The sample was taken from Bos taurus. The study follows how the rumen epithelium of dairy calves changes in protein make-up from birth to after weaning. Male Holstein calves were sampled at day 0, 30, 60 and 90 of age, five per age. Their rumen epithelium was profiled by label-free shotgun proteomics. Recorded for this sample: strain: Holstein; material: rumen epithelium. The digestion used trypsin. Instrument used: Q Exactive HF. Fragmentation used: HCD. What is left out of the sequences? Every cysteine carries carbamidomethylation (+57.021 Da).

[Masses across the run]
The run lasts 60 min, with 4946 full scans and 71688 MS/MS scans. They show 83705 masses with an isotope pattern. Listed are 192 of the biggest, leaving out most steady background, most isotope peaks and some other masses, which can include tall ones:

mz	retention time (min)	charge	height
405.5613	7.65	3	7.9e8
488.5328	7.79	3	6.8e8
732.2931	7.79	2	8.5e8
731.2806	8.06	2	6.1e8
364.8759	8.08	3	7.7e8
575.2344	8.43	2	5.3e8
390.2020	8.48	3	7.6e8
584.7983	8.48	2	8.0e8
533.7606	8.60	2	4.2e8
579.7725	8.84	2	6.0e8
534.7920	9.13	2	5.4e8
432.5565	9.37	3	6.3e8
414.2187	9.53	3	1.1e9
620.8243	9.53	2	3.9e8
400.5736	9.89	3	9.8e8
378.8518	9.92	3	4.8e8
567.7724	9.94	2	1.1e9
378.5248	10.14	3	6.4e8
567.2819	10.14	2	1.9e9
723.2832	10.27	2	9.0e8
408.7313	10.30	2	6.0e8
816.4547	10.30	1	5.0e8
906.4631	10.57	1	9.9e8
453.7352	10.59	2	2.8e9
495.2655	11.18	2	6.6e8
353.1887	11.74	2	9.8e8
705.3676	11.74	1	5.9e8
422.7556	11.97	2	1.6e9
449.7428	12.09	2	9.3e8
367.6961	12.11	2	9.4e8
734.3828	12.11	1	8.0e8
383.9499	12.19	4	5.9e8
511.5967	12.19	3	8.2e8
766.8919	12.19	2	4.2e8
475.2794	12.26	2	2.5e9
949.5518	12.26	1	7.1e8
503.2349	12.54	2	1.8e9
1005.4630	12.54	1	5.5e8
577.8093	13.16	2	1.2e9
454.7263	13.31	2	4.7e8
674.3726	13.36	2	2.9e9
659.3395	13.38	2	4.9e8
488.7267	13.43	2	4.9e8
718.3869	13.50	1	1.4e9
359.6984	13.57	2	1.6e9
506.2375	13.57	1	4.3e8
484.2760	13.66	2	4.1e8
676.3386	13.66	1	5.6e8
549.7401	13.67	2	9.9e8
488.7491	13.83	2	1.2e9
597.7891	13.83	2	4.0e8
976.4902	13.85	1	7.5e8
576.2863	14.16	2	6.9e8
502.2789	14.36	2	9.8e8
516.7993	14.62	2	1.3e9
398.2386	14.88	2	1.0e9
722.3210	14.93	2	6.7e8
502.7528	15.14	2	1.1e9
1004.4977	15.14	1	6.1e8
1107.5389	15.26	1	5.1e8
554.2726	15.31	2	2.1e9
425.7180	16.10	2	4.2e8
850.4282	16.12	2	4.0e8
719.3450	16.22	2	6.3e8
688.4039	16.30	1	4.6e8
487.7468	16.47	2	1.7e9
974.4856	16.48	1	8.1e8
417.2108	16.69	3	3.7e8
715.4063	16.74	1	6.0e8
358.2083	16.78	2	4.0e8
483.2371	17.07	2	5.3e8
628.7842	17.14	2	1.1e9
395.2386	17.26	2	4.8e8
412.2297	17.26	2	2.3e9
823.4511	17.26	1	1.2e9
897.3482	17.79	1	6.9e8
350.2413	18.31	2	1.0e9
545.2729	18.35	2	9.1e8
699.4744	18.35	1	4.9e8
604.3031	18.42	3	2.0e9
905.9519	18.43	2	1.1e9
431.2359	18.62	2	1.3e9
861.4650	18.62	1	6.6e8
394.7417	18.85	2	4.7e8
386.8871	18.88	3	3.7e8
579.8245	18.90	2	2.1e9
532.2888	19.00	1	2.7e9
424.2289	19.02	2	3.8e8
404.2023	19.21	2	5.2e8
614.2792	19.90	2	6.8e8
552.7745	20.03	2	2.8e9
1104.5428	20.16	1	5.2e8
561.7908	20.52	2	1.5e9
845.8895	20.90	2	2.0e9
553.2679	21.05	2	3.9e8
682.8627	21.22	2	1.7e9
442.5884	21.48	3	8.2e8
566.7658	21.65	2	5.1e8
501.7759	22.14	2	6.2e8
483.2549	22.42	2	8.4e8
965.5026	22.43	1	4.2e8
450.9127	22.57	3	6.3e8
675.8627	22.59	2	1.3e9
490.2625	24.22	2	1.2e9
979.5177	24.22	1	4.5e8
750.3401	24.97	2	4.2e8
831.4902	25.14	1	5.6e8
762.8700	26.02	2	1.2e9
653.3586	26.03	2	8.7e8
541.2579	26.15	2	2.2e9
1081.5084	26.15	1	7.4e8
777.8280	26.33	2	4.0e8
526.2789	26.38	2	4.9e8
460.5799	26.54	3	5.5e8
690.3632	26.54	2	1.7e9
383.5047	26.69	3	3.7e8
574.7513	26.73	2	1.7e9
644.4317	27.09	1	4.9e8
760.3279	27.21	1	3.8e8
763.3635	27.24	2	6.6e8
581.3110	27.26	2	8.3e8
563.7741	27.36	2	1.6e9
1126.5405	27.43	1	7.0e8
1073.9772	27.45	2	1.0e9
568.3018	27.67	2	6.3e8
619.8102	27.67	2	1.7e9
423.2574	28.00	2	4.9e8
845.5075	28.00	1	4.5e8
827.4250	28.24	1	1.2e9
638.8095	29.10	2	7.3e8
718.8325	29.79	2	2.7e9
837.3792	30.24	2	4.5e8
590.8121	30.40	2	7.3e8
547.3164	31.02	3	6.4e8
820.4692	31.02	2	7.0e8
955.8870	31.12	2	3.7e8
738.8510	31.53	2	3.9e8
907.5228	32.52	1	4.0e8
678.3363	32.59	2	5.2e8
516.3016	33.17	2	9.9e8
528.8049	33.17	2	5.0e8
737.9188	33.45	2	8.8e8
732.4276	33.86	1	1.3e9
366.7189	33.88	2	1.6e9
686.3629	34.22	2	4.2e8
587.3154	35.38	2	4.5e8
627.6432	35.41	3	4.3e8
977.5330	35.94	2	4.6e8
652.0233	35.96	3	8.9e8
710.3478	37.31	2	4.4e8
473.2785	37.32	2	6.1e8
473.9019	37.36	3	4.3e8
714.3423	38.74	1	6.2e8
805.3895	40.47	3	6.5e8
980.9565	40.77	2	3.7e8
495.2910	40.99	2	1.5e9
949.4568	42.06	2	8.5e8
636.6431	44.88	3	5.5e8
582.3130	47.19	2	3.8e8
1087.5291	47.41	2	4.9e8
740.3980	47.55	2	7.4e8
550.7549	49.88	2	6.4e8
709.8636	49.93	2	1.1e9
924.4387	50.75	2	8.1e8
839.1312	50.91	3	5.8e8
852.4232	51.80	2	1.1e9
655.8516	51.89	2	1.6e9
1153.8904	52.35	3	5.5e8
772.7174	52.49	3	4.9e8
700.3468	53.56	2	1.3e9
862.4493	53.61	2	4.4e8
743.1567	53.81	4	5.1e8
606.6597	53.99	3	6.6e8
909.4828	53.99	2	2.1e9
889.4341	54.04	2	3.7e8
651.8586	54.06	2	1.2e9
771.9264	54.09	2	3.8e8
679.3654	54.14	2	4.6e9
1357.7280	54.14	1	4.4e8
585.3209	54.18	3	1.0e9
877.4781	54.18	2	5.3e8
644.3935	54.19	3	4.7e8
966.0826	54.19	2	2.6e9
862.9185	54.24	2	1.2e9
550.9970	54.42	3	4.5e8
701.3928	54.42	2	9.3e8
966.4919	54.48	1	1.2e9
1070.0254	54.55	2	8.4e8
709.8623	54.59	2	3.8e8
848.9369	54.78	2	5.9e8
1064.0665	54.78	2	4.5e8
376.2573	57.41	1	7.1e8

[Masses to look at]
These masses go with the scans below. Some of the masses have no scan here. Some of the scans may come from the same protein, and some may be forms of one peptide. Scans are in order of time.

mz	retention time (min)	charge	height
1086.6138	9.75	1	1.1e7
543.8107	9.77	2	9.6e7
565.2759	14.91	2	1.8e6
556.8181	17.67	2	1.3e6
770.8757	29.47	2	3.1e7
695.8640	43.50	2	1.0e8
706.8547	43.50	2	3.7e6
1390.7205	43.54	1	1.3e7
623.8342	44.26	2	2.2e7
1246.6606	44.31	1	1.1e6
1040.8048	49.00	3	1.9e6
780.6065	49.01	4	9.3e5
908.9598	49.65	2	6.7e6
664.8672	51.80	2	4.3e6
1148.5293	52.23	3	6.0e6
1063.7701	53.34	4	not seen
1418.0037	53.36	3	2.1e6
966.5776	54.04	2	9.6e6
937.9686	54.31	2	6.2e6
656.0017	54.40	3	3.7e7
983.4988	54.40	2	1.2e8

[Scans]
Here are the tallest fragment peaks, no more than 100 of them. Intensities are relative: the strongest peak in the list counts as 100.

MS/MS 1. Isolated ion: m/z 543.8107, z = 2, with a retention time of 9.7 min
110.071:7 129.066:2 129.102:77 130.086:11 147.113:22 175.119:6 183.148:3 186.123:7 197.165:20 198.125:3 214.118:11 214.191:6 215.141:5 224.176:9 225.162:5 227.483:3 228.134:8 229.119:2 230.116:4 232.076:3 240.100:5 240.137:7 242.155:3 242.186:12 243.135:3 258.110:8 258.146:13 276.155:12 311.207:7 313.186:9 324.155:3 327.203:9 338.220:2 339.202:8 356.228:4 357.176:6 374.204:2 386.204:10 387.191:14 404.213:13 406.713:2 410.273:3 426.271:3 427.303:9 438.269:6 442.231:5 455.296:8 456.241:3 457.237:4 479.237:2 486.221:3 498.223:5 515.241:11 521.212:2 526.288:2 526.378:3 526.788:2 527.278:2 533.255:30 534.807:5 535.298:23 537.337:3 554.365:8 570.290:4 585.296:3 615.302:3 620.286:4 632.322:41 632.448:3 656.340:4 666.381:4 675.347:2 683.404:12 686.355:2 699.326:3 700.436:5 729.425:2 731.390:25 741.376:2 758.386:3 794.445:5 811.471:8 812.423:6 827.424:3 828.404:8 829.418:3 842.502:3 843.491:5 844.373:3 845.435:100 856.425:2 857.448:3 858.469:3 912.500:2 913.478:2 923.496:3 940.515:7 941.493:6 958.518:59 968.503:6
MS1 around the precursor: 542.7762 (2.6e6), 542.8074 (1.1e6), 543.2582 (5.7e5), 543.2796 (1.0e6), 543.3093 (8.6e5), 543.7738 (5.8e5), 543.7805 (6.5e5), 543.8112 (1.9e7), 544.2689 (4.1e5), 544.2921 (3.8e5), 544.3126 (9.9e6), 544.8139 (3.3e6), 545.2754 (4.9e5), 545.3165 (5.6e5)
Peak identities: y1-H2O 129.102, y1-NH3 130.086, y1 147.113, int NV-CO 186.123, int NV 214.118, a2 214.191, b2-H2O 224.176, b2-NH3 225.162, int LN 228.134, int VE 229.119, b2 242.186, int EQ 258.110, y2-H2O 258.146, y2 276.155, int NVV 313.186, int LNV 327.203, b3-H2O 338.220, b3-NH3 339.202, b3 356.228, int VEQ 357.176, y3-H2O 386.204, y3-NH3 387.191, y3 404.213, int LNVV 426.271, a4 427.303, b4-NH3 438.269, int NVVE 442.231, b4 455.296, int VVEQ 456.241, int VEQE 486.221, y4-H2O 515.241, y4 533.255, p-H2O(2+) 534.807, p-NH3(2+) 535.298, b5-NH3 537.337, b5 554.365, y5-NH3 615.302, y5 632.322, b6-NH3 666.381, b6 683.404, y6 731.390, b7-NH3 794.445, b7 811.471, y7-H2O 827.424, y7-NH3 828.404, y7 845.435, b8 940.515, y8-NH3 941.493, y8 958.518
Proposed peptide: KLNVVEQEK (very strong)

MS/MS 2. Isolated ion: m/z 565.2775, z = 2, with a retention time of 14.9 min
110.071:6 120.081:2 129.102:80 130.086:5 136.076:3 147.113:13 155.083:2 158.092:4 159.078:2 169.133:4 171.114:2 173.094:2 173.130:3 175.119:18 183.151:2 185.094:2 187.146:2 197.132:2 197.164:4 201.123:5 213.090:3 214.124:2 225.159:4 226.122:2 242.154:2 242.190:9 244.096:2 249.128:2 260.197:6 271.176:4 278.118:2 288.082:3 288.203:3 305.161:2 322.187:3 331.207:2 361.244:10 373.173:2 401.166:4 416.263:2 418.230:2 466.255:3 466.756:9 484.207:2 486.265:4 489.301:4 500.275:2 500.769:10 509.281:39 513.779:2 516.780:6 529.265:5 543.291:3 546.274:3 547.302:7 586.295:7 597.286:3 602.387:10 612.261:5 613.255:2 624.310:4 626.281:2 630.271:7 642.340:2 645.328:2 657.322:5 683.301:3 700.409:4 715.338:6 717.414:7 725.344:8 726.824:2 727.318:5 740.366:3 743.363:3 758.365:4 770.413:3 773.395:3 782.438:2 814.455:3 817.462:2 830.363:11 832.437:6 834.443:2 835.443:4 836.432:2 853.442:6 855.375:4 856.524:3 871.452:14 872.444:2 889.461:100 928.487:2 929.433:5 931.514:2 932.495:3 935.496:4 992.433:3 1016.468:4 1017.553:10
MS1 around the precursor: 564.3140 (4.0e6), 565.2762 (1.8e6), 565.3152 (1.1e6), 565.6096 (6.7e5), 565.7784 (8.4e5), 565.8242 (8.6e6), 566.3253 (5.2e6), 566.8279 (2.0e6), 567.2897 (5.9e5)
Peak identities: y1-NH3 158.092, a2 173.130, y1 175.119, b2 201.123, y5 586.295, y6 715.338, y7 830.363, y8 929.433, y9 1016.468
Proposed peptide: LSVDEGPQER (strong)
Another precursor seems to contribute: LKGDDLQTIK (2+), giving y1 147.113, y2 260.197, y3 361.244, y4 489.301, b5 529.265, y5 602.387, y6 717.414, y7 832.437, b8 871.452, y8 889.461, y9 1017.553

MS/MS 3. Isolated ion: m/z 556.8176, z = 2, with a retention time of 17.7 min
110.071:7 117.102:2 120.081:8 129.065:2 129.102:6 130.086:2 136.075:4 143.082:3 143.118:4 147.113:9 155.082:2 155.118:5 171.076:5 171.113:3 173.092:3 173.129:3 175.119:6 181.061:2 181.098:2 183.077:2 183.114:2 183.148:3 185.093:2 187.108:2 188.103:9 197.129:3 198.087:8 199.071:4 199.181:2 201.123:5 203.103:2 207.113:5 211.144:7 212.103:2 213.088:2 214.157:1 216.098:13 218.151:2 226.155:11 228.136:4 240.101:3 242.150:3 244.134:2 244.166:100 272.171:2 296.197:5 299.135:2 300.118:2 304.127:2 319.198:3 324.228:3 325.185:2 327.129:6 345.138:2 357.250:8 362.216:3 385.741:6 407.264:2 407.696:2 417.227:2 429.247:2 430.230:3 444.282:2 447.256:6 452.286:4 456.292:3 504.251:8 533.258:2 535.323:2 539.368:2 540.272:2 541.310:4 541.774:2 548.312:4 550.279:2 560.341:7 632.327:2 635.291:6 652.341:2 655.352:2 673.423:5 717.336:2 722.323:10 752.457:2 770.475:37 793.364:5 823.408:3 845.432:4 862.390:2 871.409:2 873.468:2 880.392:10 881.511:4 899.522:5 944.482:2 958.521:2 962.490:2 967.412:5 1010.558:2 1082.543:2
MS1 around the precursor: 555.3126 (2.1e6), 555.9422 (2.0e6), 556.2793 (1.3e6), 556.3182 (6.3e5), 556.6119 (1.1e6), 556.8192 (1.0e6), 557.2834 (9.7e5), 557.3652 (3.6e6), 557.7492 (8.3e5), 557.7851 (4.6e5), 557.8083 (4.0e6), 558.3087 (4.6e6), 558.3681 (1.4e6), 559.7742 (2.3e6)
Peak identities: none made
Proposed peptide: unassigned

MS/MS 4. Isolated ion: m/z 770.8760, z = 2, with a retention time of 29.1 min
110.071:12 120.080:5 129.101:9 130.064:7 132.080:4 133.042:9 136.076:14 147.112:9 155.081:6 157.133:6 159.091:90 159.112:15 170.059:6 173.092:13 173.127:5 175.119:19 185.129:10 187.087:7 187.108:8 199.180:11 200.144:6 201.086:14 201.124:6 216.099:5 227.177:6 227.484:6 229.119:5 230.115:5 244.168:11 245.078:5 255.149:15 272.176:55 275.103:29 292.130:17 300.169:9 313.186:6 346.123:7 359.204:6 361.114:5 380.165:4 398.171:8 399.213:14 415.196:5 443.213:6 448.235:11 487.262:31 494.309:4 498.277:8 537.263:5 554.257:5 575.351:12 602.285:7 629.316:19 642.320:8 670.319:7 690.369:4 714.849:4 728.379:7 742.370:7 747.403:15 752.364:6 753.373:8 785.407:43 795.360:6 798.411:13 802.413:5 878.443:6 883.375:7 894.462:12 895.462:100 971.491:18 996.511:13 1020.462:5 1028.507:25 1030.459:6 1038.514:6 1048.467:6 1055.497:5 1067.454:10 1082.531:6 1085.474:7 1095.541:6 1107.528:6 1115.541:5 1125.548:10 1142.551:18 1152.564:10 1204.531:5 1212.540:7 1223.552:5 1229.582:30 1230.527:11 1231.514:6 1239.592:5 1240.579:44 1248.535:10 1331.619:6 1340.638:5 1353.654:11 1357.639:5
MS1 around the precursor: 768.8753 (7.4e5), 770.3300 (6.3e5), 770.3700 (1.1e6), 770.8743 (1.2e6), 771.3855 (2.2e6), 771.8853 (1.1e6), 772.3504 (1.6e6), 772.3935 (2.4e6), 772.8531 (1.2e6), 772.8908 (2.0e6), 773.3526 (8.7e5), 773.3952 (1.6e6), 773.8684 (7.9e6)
Peak identities: none made
Proposed peptide: no reliable match

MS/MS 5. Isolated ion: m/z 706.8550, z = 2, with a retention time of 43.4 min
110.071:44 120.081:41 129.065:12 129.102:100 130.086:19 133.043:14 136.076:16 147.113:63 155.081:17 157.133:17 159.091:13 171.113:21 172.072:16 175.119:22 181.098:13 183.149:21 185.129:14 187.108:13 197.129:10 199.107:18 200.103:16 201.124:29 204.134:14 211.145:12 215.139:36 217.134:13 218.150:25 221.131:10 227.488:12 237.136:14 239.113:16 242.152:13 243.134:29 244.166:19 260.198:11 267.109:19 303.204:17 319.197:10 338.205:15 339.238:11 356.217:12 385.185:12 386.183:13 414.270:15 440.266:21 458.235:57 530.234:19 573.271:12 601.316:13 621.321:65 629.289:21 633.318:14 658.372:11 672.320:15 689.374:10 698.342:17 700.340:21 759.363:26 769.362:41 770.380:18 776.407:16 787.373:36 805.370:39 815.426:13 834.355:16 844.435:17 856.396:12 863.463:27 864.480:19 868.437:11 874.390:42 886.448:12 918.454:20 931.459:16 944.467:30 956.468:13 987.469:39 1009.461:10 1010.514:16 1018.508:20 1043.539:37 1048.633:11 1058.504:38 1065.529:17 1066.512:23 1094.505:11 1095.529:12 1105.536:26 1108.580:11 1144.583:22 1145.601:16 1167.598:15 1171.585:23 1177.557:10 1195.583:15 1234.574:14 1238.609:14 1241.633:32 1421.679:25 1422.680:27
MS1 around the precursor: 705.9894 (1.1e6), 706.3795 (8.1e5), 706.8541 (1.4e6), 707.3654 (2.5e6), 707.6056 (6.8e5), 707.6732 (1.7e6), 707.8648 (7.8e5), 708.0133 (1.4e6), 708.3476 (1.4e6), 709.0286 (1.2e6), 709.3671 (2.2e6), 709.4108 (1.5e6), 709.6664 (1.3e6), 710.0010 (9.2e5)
Peak identities: F immonium 120.081, y1-H2O 129.102, y1-NH3 130.086, y1 147.113, b2 172.072, y2-NH3 201.124, y2 218.150, y3 319.197, y11(2+) 621.321, p-NH3(2+) 698.342, y7 815.426, b8 834.355, y8 944.467, y9 1043.539, a10 1066.512, b10 1094.505, y10 1144.583, b11-H2O 1177.557, y11 1241.633
Proposed peptide: GNPTVEVDLFTAK with a sodium ion in place of a proton (+21.982 Da); the site is not settled (strong)

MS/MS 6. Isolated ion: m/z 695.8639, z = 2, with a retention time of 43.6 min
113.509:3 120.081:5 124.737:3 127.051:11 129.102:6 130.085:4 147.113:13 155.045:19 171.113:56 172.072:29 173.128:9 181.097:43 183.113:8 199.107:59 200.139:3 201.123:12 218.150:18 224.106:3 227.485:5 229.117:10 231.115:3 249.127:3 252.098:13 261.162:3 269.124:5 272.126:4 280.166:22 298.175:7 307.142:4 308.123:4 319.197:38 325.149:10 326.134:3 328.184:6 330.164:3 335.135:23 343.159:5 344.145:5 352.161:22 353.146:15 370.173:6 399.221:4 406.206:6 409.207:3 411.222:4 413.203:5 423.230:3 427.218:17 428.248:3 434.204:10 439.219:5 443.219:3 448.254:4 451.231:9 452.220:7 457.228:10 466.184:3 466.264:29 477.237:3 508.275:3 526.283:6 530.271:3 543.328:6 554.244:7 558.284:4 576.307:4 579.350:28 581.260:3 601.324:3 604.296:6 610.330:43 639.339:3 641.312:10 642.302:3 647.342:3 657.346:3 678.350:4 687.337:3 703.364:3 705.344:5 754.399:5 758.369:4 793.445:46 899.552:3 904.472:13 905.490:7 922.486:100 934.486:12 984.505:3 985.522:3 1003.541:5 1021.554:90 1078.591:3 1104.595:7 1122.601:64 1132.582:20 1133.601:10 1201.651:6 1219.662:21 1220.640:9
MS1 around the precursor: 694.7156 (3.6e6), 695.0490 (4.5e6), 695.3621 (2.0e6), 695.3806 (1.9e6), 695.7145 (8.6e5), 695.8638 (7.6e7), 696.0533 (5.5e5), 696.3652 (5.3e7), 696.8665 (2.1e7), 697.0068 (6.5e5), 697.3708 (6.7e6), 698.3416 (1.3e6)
Relative to scan 5, the neutral mass is about 21.98 Da lighter. The peaks in common include that scan's b2, y1, y2 and y3. Moved by the same mass: scan 5's y7 to 793.445, y8 to 922.486, y9 to 1021.554, y10 to 1122.601, y11 to 1219.662.
Peak identities: F immonium 120.081, y1-H2O 129.102, y1-NH3 130.085, y1 147.113, b2-NH3 155.045, int PT-CO 171.113, b2 172.072, int PT-H2O 181.097, int PT 199.107, y2-H2O 200.139, y2-NH3 201.123, y2 218.150, int VE 229.117, b3-NH3 252.098, int LF 261.162, b3 269.124, int PTV-H2O 280.166, int PTV 298.175, y3 319.197, int EVD-H2O 326.134, int VEV 328.184, int TVE 330.164, int EVD 344.145, b4-H2O 352.161, b4-NH3 353.146, b4 370.173, int PTVE 427.218, y4-H2O 448.254, b5-H2O 451.231, int EVDL 457.228, y4 466.264, int DLFT 477.237, int PTVEV 526.283, y5 579.350, b6-NH3 581.260, y11-H2O(2+) 601.324, y11(2+) 610.330, int PTVEVD 641.312, y7 793.445, y8-H2O 904.472, y8 922.486, y9-H2O 1003.541, y9 1021.554, y10-H2O 1104.595, y10 1122.601, y11-H2O 1201.651, y11 1219.662
Proposed peptide: GNPTVEVDLFTAK (very strong)

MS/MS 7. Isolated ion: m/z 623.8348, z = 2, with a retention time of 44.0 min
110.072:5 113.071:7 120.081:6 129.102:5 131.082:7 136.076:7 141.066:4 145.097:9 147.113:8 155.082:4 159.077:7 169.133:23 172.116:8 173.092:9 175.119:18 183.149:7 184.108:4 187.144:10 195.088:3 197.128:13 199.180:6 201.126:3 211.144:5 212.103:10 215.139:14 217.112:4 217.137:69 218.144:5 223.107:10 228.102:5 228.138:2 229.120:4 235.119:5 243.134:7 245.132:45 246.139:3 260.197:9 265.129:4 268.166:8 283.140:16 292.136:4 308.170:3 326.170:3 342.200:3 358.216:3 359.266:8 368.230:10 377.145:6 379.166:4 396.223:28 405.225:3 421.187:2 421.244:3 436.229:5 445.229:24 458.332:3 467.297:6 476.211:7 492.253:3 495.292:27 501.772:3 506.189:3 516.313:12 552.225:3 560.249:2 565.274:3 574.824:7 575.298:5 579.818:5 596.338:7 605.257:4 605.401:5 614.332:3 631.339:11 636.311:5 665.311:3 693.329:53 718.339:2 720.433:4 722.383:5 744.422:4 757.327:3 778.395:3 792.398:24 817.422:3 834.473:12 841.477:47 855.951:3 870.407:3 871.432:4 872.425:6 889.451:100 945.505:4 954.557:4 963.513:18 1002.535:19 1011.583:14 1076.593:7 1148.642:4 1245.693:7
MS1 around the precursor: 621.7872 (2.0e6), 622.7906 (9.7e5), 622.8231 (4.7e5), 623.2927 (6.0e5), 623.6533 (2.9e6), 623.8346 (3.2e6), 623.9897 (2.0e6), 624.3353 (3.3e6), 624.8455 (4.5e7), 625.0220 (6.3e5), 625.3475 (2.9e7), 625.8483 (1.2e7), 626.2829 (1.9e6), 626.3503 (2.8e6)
Peak identities: F immonium 120.081, y1 175.119, a2 217.137, b2 245.132, b3 358.216, y3 436.229, y8(2+) 445.229, y9(2+) 501.772, y4 565.274, y5 636.311, y6 693.329, y7 792.398, y8-NH3 872.425, y8 889.451, y9 1002.535
Proposed peptide: MILPVGAENFR (very strong)

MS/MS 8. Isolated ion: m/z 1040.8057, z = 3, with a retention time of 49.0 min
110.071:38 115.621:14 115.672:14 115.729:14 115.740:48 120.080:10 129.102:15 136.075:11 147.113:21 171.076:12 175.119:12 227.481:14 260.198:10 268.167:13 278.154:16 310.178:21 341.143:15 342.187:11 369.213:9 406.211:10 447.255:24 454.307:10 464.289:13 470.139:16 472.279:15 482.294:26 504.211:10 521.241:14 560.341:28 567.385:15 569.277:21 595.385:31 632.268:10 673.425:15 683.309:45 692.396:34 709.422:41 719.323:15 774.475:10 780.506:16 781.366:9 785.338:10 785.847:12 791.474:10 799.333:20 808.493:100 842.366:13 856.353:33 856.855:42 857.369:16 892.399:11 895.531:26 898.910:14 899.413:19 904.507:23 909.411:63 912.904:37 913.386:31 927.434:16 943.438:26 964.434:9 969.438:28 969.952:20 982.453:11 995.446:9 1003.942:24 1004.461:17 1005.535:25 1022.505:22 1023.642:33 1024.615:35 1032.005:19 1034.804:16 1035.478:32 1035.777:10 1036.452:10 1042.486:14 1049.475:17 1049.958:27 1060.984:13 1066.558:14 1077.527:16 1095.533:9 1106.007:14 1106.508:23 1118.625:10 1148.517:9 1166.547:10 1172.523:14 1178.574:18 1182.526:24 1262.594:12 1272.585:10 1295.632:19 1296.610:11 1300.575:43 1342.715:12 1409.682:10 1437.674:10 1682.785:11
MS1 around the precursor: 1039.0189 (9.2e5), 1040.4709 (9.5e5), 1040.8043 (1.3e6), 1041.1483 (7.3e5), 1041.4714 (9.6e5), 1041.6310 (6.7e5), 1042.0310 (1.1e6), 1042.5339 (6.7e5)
Peak identities: H immonium 110.071, y1-H2O 129.102, Y immonium 136.075, y1 147.113, y2 278.154, int PEN 341.143, b3 342.187, y3 406.211, int PENY 504.211, b9(2+) 521.241, y4 569.277, int PENYQ 632.268, b6 683.309, b12(2+) 719.323, b13(2+) 799.333, b14(2+) 856.353, b14(2+) isotope 856.855, y7-NH3 892.399, y7 909.411, b15(2+) 912.904, b8 927.434, b16(2+) 969.438, y8 1022.505, p-NH3(3+) 1034.804, b17(2+) 1049.475, b18(2+) 1106.007, b18(2+) isotope 1106.508, b10 1172.523, y9 1182.526, a11 1272.585, y10 1295.632, b11 1300.575, y13 1682.785
Proposed peptide: NARPEDLMNMQHCNLLCLPENYQMK selected as M+1 (strong)

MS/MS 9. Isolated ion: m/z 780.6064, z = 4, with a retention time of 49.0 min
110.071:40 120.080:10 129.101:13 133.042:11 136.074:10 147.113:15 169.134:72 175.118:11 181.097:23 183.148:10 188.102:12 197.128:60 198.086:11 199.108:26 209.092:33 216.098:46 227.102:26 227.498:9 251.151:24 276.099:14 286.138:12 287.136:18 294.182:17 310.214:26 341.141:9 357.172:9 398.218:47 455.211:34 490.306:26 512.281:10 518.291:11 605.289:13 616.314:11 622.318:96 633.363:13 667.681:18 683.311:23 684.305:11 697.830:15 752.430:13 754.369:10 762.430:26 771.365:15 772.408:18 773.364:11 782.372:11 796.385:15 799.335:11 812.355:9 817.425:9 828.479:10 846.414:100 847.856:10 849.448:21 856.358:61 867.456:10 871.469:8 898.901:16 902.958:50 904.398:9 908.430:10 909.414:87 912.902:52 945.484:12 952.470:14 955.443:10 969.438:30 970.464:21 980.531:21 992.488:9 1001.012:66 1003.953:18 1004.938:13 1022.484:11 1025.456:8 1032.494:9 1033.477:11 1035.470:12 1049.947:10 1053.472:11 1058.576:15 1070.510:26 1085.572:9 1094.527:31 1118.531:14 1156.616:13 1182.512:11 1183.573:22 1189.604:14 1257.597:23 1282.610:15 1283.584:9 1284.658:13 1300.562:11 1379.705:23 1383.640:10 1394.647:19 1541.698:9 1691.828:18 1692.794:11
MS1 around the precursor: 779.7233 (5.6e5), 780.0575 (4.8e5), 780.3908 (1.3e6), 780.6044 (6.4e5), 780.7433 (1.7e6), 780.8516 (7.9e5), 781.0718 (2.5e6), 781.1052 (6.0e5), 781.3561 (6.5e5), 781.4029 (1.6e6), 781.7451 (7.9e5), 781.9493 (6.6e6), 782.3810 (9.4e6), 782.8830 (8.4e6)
Peak identities: H immonium 110.071, y1-H2O 129.101, C(cam) immonium 133.042, Y immonium 136.074, y1 147.113, y7(2+) 455.211, b6 683.311, b7 796.385, b13(2+) 799.335, y6 812.355, b14-NH3(2+) 847.856, b14(2+) 856.358, b15-NH3(2+) 904.398, y7 909.414, b15(2+) 912.902, b16(2+) 969.438, y8 1022.484, y9 1182.512, b11 1300.562
Proposed peptide: NARPEDLMNMQHCNLLCLPENYQMK (strong)
Another precursor seems to contribute: EPIPVLPTVHYNMGGIPTNYK (3+), giving b2 227.102, y5 622.318, y8 849.448, y10 1094.527, y11 1257.597, y12 1394.647, y15 1691.828

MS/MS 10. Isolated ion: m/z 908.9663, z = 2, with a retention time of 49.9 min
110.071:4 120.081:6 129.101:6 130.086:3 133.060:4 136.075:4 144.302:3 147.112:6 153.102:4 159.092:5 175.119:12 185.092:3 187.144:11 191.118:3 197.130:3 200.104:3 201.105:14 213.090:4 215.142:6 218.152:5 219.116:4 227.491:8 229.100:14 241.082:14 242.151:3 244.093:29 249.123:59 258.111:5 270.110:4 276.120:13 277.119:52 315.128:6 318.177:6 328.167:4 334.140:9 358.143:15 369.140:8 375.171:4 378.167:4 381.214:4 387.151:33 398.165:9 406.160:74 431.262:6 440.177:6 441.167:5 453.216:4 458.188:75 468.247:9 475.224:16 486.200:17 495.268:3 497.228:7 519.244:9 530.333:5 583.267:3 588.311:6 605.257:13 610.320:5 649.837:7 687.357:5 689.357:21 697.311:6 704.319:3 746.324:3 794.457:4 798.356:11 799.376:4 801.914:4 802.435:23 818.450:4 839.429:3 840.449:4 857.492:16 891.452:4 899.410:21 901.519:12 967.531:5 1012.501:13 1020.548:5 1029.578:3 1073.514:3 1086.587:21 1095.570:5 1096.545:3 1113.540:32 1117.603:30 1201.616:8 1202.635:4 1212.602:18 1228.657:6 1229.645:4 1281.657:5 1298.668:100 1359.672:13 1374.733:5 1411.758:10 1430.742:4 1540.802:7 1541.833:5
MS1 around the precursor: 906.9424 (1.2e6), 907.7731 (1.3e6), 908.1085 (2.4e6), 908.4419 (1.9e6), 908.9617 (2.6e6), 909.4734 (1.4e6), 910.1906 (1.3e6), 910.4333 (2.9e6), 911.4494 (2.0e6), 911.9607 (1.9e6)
Peak identities: y1-H2O 129.101, y1-NH3 130.086, Y immonium 136.075, y1 147.112, a2 187.144, b2-H2O 197.130, b2 215.142, y3 318.177, y4 431.262, y5 530.333, y14(2+) 801.914, y8-NH3 840.449, y8 857.492, y9 1020.548, y10 1117.603, y11-NH3 1228.657, y12 1374.733
Proposed peptide: TIPMEQPYPMVVLGNK (strong)

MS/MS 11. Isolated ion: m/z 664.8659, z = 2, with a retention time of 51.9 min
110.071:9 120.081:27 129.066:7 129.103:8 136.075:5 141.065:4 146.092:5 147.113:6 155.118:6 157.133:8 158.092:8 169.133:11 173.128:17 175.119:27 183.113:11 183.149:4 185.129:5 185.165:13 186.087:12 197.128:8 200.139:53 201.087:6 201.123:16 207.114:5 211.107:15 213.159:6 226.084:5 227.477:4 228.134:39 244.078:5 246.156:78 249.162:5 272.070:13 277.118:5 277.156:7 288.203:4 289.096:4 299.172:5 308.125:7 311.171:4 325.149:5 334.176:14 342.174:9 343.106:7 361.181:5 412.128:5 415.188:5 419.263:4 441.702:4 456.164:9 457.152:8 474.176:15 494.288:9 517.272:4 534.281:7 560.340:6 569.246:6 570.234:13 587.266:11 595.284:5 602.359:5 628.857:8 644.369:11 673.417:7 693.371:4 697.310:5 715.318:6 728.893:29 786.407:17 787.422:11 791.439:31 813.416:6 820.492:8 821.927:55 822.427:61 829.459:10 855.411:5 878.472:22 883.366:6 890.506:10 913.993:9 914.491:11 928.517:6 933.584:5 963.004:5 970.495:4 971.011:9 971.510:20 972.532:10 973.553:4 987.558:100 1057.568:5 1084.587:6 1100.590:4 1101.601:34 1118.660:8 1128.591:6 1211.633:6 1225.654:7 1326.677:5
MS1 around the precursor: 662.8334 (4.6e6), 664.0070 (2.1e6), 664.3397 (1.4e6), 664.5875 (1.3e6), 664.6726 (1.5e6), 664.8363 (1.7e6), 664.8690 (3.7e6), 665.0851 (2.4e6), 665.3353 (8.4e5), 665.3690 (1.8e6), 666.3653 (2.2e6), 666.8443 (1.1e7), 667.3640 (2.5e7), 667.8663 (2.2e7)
Peak identities: F immonium 120.081, y1-NH3 158.092, y1 175.119, a2 200.139, b2-NH3 211.107, b2 228.134, y2 288.203, int NPV 311.171, b3-NH3 325.149, b3 342.174, y8(2+) 494.288, y5 644.369, y6 791.439, y7 890.506, y8 987.558, y9-NH3 1084.587, y9 1101.601
Proposed peptide: NLNPVFNEILR (very strong)

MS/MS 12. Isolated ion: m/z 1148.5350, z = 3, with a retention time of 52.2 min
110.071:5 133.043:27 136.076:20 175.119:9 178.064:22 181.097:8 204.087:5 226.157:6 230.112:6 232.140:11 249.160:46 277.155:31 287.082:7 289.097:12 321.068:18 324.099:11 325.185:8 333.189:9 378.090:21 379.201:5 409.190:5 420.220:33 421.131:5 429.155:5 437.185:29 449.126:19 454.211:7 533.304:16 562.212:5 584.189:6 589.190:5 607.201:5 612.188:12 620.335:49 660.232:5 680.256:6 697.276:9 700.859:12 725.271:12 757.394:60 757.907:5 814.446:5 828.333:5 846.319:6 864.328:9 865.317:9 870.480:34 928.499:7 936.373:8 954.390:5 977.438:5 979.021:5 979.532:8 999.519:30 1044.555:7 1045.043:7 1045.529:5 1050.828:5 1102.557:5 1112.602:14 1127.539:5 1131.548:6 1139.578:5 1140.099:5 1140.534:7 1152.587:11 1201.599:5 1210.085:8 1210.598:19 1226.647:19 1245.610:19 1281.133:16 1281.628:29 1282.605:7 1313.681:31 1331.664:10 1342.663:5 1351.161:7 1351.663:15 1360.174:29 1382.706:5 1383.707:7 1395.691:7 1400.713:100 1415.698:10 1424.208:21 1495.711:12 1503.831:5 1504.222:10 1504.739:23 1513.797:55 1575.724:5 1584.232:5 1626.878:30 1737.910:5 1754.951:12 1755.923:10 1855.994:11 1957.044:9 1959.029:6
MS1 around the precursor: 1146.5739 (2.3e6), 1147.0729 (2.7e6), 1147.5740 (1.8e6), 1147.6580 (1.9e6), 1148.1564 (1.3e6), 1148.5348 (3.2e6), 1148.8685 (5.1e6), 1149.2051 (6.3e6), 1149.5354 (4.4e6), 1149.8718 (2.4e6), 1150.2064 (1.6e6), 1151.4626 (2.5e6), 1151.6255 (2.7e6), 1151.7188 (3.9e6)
Peak identities: H immonium 110.071, C(cam) immonium 133.043, Y immonium 136.076, y1 175.119, int TQ 230.112, y2 232.140, a2 249.160, b2 277.155, int CGA 289.097, int CC 321.068, int YC 324.099, y3 333.189, int CCG 378.090, y7(2+) 379.201, a3 409.190, y4 420.220, b3 437.185, int CCGA 449.126, y5 533.304, y6 620.335, a6 697.276, y13(2+) 700.859, b6 725.271, y7 757.394, y8 870.480, y17(2+) 928.499, b9-H2O 936.373, b9 954.390, y18(2+) 979.021, y18(2+) isotope 979.532, y9 999.519, y19(2+) 1044.555, y10 1112.602, y21(2+) 1152.587, y22(2+) 1210.085, y22(2+) isotope 1210.598, y11 1226.647, y23(2+) 1245.610, y24(2+) 1281.133, y24(2+) isotope 1281.628, y12 1313.681, y25(2+) 1331.664, y26-H2O(2+) 1351.161, y26-NH3(2+) 1351.663, y26(2+) 1360.174, y13-H2O 1382.706, y13-H2O isotope 1383.707, y27(2+) 1395.691, y13 1400.713, y28-NH3(2+) 1415.698, y28(2+) 1424.208, y29-NH3(2+) 1495.711, y29(2+) 1504.222, y14 1513.797, y30-NH3(2+) 1575.724, y30(2+) 1584.232, y15 1626.878, y16-NH3 1737.910, y16 1754.951, y17 1855.994, y18 1957.044
Proposed peptide: IYCCGAGTAADTDMTTQLISSNLELHSLSTGR (very strong)

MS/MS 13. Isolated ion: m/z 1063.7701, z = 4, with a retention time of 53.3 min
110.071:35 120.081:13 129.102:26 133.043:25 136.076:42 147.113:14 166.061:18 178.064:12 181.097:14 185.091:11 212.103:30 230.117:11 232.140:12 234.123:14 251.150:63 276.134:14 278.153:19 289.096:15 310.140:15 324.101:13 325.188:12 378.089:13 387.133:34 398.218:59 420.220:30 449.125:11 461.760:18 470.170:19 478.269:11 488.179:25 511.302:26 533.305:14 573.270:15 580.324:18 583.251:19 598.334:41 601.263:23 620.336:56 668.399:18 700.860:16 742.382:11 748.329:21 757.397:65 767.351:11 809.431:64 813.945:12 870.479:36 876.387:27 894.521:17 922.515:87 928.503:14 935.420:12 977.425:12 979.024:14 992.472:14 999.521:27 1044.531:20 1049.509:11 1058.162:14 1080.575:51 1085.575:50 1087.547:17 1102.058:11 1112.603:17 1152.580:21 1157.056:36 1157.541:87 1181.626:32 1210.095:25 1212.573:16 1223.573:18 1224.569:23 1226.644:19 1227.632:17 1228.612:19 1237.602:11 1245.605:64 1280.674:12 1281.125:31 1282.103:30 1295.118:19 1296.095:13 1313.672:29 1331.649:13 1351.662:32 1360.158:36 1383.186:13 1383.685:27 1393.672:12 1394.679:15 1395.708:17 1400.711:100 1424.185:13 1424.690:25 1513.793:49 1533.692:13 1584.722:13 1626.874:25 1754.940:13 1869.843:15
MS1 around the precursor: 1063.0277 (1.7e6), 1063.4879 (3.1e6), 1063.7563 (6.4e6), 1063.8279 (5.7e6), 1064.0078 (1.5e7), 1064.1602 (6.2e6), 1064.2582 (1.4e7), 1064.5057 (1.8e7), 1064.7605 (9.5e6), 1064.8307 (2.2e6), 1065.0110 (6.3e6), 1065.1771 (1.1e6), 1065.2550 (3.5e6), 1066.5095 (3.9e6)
Compared with scan 12, the neutral mass is about 808.47 Da heavier. Shared peaks include scan 12's y18(2+), y19(2+), y21(2+), y22(2+), y24(2+), y25(2+), y26(2+) and y28(2+).
Peak identities: H immonium 110.071, F immonium 120.081, C(cam) immonium 133.043, Y immonium 136.076, int SP 185.091, int PN 212.103, y2 232.140, b2 251.150, int CGA 289.096, int YC 324.101, int PNI 325.188, int CCG 378.089, b3 398.218, y4 420.220, int CCGA 449.125, b8(2+) 461.760, b4 511.302, y5 533.305, b5-H2O 580.324, b5 598.334, y6 620.336, y13(2+) 700.860, y7 757.397, b13(2+) 767.351, b7 809.431, y15(2+) 813.945, y8 870.479, a8 894.521, b8 922.515, y17(2+) 928.503, y18(2+) 979.024, y9 999.521, y19(2+) 1044.531, b9 1085.575, y20(2+) 1102.058, y10 1112.603, y21(2+) 1152.580, y22(2+) 1210.095, y11 1226.644, b10 1245.605, y24(2+) 1281.125, y12 1313.672, y25(2+) 1331.649, y26-NH3(2+) 1351.662, y26(2+) 1360.158, y13-NH3 1383.685, y13 1400.711, y28(2+) 1424.185, y28(2+) isotope 1424.690, y14 1513.793, b13 1533.692, y15 1626.874, y16 1754.940
Proposed peptide: IHFISPNIYCCGAGTAADTDMTTQLISSNLELHSLSTGR (strong)
Another precursor seems to contribute: CPETLFQPSFIGMESAGIHETTYNSIMK (3+), giving y1 147.113, y2 278.153, b3 387.133, y4 478.269, b4 488.179, b5 601.263, b6 748.329, b7 876.387, y10 1223.573, y12 1393.672

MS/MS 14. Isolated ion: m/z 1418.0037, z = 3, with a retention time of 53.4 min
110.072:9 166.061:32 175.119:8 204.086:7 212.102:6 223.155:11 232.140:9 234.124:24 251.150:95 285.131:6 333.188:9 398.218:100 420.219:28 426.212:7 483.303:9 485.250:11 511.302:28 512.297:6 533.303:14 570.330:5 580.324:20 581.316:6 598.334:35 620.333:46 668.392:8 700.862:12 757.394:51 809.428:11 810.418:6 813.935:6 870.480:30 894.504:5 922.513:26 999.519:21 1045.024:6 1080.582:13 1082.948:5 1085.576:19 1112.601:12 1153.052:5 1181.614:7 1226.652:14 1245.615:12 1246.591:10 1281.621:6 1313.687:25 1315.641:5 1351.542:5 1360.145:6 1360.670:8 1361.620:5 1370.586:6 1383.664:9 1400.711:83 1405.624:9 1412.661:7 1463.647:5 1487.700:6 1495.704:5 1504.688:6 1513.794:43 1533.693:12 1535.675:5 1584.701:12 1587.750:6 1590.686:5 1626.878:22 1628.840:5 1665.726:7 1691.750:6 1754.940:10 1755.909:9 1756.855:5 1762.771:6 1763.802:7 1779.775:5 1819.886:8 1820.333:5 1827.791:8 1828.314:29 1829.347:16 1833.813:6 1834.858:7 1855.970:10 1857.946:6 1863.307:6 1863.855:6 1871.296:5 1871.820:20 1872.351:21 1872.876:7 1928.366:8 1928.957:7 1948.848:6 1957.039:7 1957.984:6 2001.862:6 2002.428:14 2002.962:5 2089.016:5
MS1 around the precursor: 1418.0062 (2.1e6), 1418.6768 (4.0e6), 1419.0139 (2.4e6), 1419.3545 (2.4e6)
The same neutral mass as scan 13, at another charge and at about the same time. Recurring here: scan 13's y12, y13, y13(2+), y14, y15, y15(2+), y16 and y26(2+).
Peak identities: H immonium 110.072, y1 175.119, int PN 212.102, a2 223.155, y2 232.140, b2 251.150, y3 333.188, b3 398.218, y4 420.219, a4 483.303, int HFIS 485.250, b4 511.302, y5 533.303, b5-H2O 580.324, b5 598.334, y6 620.333, y13(2+) 700.862, y7 757.394, b7 809.428, y15(2+) 813.935, y8 870.480, b8 922.513, y9 999.519, b9 1085.576, y10 1112.601, y11 1226.652, b10 1245.615, y12 1313.687, y26(2+) 1360.145, y13-NH3 1383.664, y13 1400.711, b11 1405.624, y29-NH3(2+) 1495.704, b28-H2O(2+) 1504.688, y14 1513.794, b13 1533.693, y15 1626.878, b15 1691.750, y16 1754.940, b17 1833.813, y17 1855.970, b18 1948.848, y18 1957.039, b37-NH3(2+) 2002.428
Proposed peptide: IHFISPNIYCCGAGTAADTDMTTQLISSNLELHSLSTGR (very strong)

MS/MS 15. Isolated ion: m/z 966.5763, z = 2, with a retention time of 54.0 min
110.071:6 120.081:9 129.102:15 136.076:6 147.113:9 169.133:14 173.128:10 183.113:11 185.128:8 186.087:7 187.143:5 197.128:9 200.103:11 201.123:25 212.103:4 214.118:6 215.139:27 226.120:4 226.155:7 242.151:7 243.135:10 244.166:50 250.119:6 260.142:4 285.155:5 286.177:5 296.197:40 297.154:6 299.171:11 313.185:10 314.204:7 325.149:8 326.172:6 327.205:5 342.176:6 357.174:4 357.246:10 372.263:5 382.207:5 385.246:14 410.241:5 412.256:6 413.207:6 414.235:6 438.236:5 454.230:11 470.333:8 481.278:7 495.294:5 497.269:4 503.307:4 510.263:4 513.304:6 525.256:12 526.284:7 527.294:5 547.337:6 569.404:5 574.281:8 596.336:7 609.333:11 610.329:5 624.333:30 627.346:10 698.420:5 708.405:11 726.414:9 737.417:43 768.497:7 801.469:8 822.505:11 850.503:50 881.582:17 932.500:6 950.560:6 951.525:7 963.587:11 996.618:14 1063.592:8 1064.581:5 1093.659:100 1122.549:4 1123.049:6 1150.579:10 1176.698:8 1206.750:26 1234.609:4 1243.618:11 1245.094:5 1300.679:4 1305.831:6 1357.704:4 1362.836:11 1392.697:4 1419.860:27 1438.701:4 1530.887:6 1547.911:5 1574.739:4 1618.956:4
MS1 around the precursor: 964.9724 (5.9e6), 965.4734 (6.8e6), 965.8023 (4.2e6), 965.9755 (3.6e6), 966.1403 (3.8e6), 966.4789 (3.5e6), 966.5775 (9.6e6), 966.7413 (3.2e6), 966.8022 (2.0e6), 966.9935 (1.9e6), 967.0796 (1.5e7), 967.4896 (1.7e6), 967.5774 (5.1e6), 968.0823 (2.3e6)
Peak identities: none made
Proposed peptide: unidentified
Several fragments fit a peptide of similar m/z: VTIAQGGVLPNIQAVLLPK (2+), giving y1 147.113, b2 201.123, y2 244.166, y3 357.246, b4 385.246, y4 470.333, b5 513.304, y5 569.404, b7 627.346, b8 726.414, y7 768.497, y8 881.582

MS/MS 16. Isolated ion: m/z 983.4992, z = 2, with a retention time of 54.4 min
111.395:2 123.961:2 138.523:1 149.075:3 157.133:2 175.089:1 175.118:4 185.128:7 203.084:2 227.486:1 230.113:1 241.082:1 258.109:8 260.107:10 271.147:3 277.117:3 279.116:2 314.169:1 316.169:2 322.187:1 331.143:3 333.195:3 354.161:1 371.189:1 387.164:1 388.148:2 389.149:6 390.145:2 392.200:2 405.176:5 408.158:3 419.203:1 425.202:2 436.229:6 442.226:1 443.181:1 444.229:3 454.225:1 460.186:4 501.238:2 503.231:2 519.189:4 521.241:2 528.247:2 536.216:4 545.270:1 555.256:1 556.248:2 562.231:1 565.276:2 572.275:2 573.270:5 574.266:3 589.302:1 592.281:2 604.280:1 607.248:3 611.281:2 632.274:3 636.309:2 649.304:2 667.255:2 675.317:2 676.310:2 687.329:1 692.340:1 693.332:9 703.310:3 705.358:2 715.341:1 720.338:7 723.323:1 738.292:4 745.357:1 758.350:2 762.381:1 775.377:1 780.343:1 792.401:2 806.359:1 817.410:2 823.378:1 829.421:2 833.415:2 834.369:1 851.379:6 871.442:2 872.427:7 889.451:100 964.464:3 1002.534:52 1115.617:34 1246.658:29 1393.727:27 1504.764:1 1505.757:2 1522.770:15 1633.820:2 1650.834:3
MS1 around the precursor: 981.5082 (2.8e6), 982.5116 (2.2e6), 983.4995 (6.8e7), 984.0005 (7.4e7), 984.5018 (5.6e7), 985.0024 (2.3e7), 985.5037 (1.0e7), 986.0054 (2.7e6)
Against scan 7, the neutral mass is about 719.33 Da heavier. Recurring here: that scan's y1, y3, y4, y5, y6, y7, y8 and y9. Shifted by that mass: that scan's b2 to 964.464 (b8 here).
Peak identities: a2 157.133, int AM-CO 175.089, y1 175.118, b2 185.128, int AM 203.084, int QE-CO 230.113, int QE 258.109, int MQ 260.107, int EF 277.117, int FM 279.116, b3 316.169, y2 322.187, int AMQ 331.143, int QEF-H2O 387.164, int MQE 389.149, int EFM-H2O 390.145, int FMI 392.200, int QEF 405.176, int EFM 408.158, y3-NH3 419.203, y3 436.229, b4 444.229, int PVGAE 454.225, int AMQE 460.186, int EFMI 521.241, int MQEF 536.216, b5-H2O 555.256, b5-NH3 556.248, y4 565.276, b5 573.270, y5 636.309, y6-H2O 675.317, y6-NH3 676.310, a6 692.340, y6 693.332, b6-NH3 703.310, b6 720.338, y7-NH3 775.377, y7 792.401, y14-NH3(2+) 817.410, a7 823.378, b7 851.379, y8-H2O 871.442, y8-NH3 872.427, y8 889.451, b8 964.464, y9 1002.534, y10 1115.617, y11 1246.658, y12 1393.727, y13-H2O 1504.764, y13-NH3 1505.757, y13 1522.770, y14 1650.834
Proposed peptide: LAMQEFMILPVGAENFR (very strong)

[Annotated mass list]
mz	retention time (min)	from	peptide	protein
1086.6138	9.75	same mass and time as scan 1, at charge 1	KLNVVEQEK	ENO1
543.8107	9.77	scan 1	KLNVVEQEK	ENO1
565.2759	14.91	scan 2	LSVDEGPQER	SYTL1
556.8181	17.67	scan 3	not assigned	-
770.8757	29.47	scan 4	not assigned	-
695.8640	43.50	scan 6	GNPTVEVDLFTAK	ENO1
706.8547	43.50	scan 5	GNPTVEVDLFTAK with a sodium ion in place of a proton (+21.982 Da); the site is not settled	ENO1
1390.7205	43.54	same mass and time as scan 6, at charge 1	GNPTVEVDLFTAK	ENO1
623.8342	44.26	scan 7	MILPVGAENFR	ENO1
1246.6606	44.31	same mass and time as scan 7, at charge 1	MILPVGAENFR	ENO1
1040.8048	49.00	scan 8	NARPEDLMNMQHCNLLCLPENYQMK selected as M+1	NAA10
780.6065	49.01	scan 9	NARPEDLMNMQHCNLLCLPENYQMK	NAA10
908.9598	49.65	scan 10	TIPMEQPYPMVVLGNK	RAB7B
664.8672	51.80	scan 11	NLNPVFNEILR	SYTL1
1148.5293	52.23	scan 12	IYCCGAGTAADTDMTTQLISSNLELHSLSTGR	PSMB7
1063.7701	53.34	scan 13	IHFISPNIYCCGAGTAADTDMTTQLISSNLELHSLSTGR	PSMB7
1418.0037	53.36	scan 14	IHFISPNIYCCGAGTAADTDMTTQLISSNLELHSLSTGR	PSMB7
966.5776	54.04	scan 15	not assigned	-
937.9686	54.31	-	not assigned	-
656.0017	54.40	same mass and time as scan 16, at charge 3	LAMQEFMILPVGAENFR	ENO1
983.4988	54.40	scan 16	LAMQEFMILPVGAENFR	ENO1

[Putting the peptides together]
- Scans 1, 5, 6, 7 and 16: 4 peptides of Alpha-enolase (ENO1, Q9XSJ4). These scans cover residues 16-28, 81-89 and 163-179 of its 434 residues.
- Scans 2 and 11: 2 peptides of Synaptotagmin-like protein 1 (SYTL1, E1BBK9). These scans cover residues 156-165 and 347-357 of its 598 residues.
- Scans 12, 13 and 14: 2 peptides of Proteasome subunit beta type-7 (PSMB7, Q2TBP0). These scans cover residues 77-115 of its 277 residues.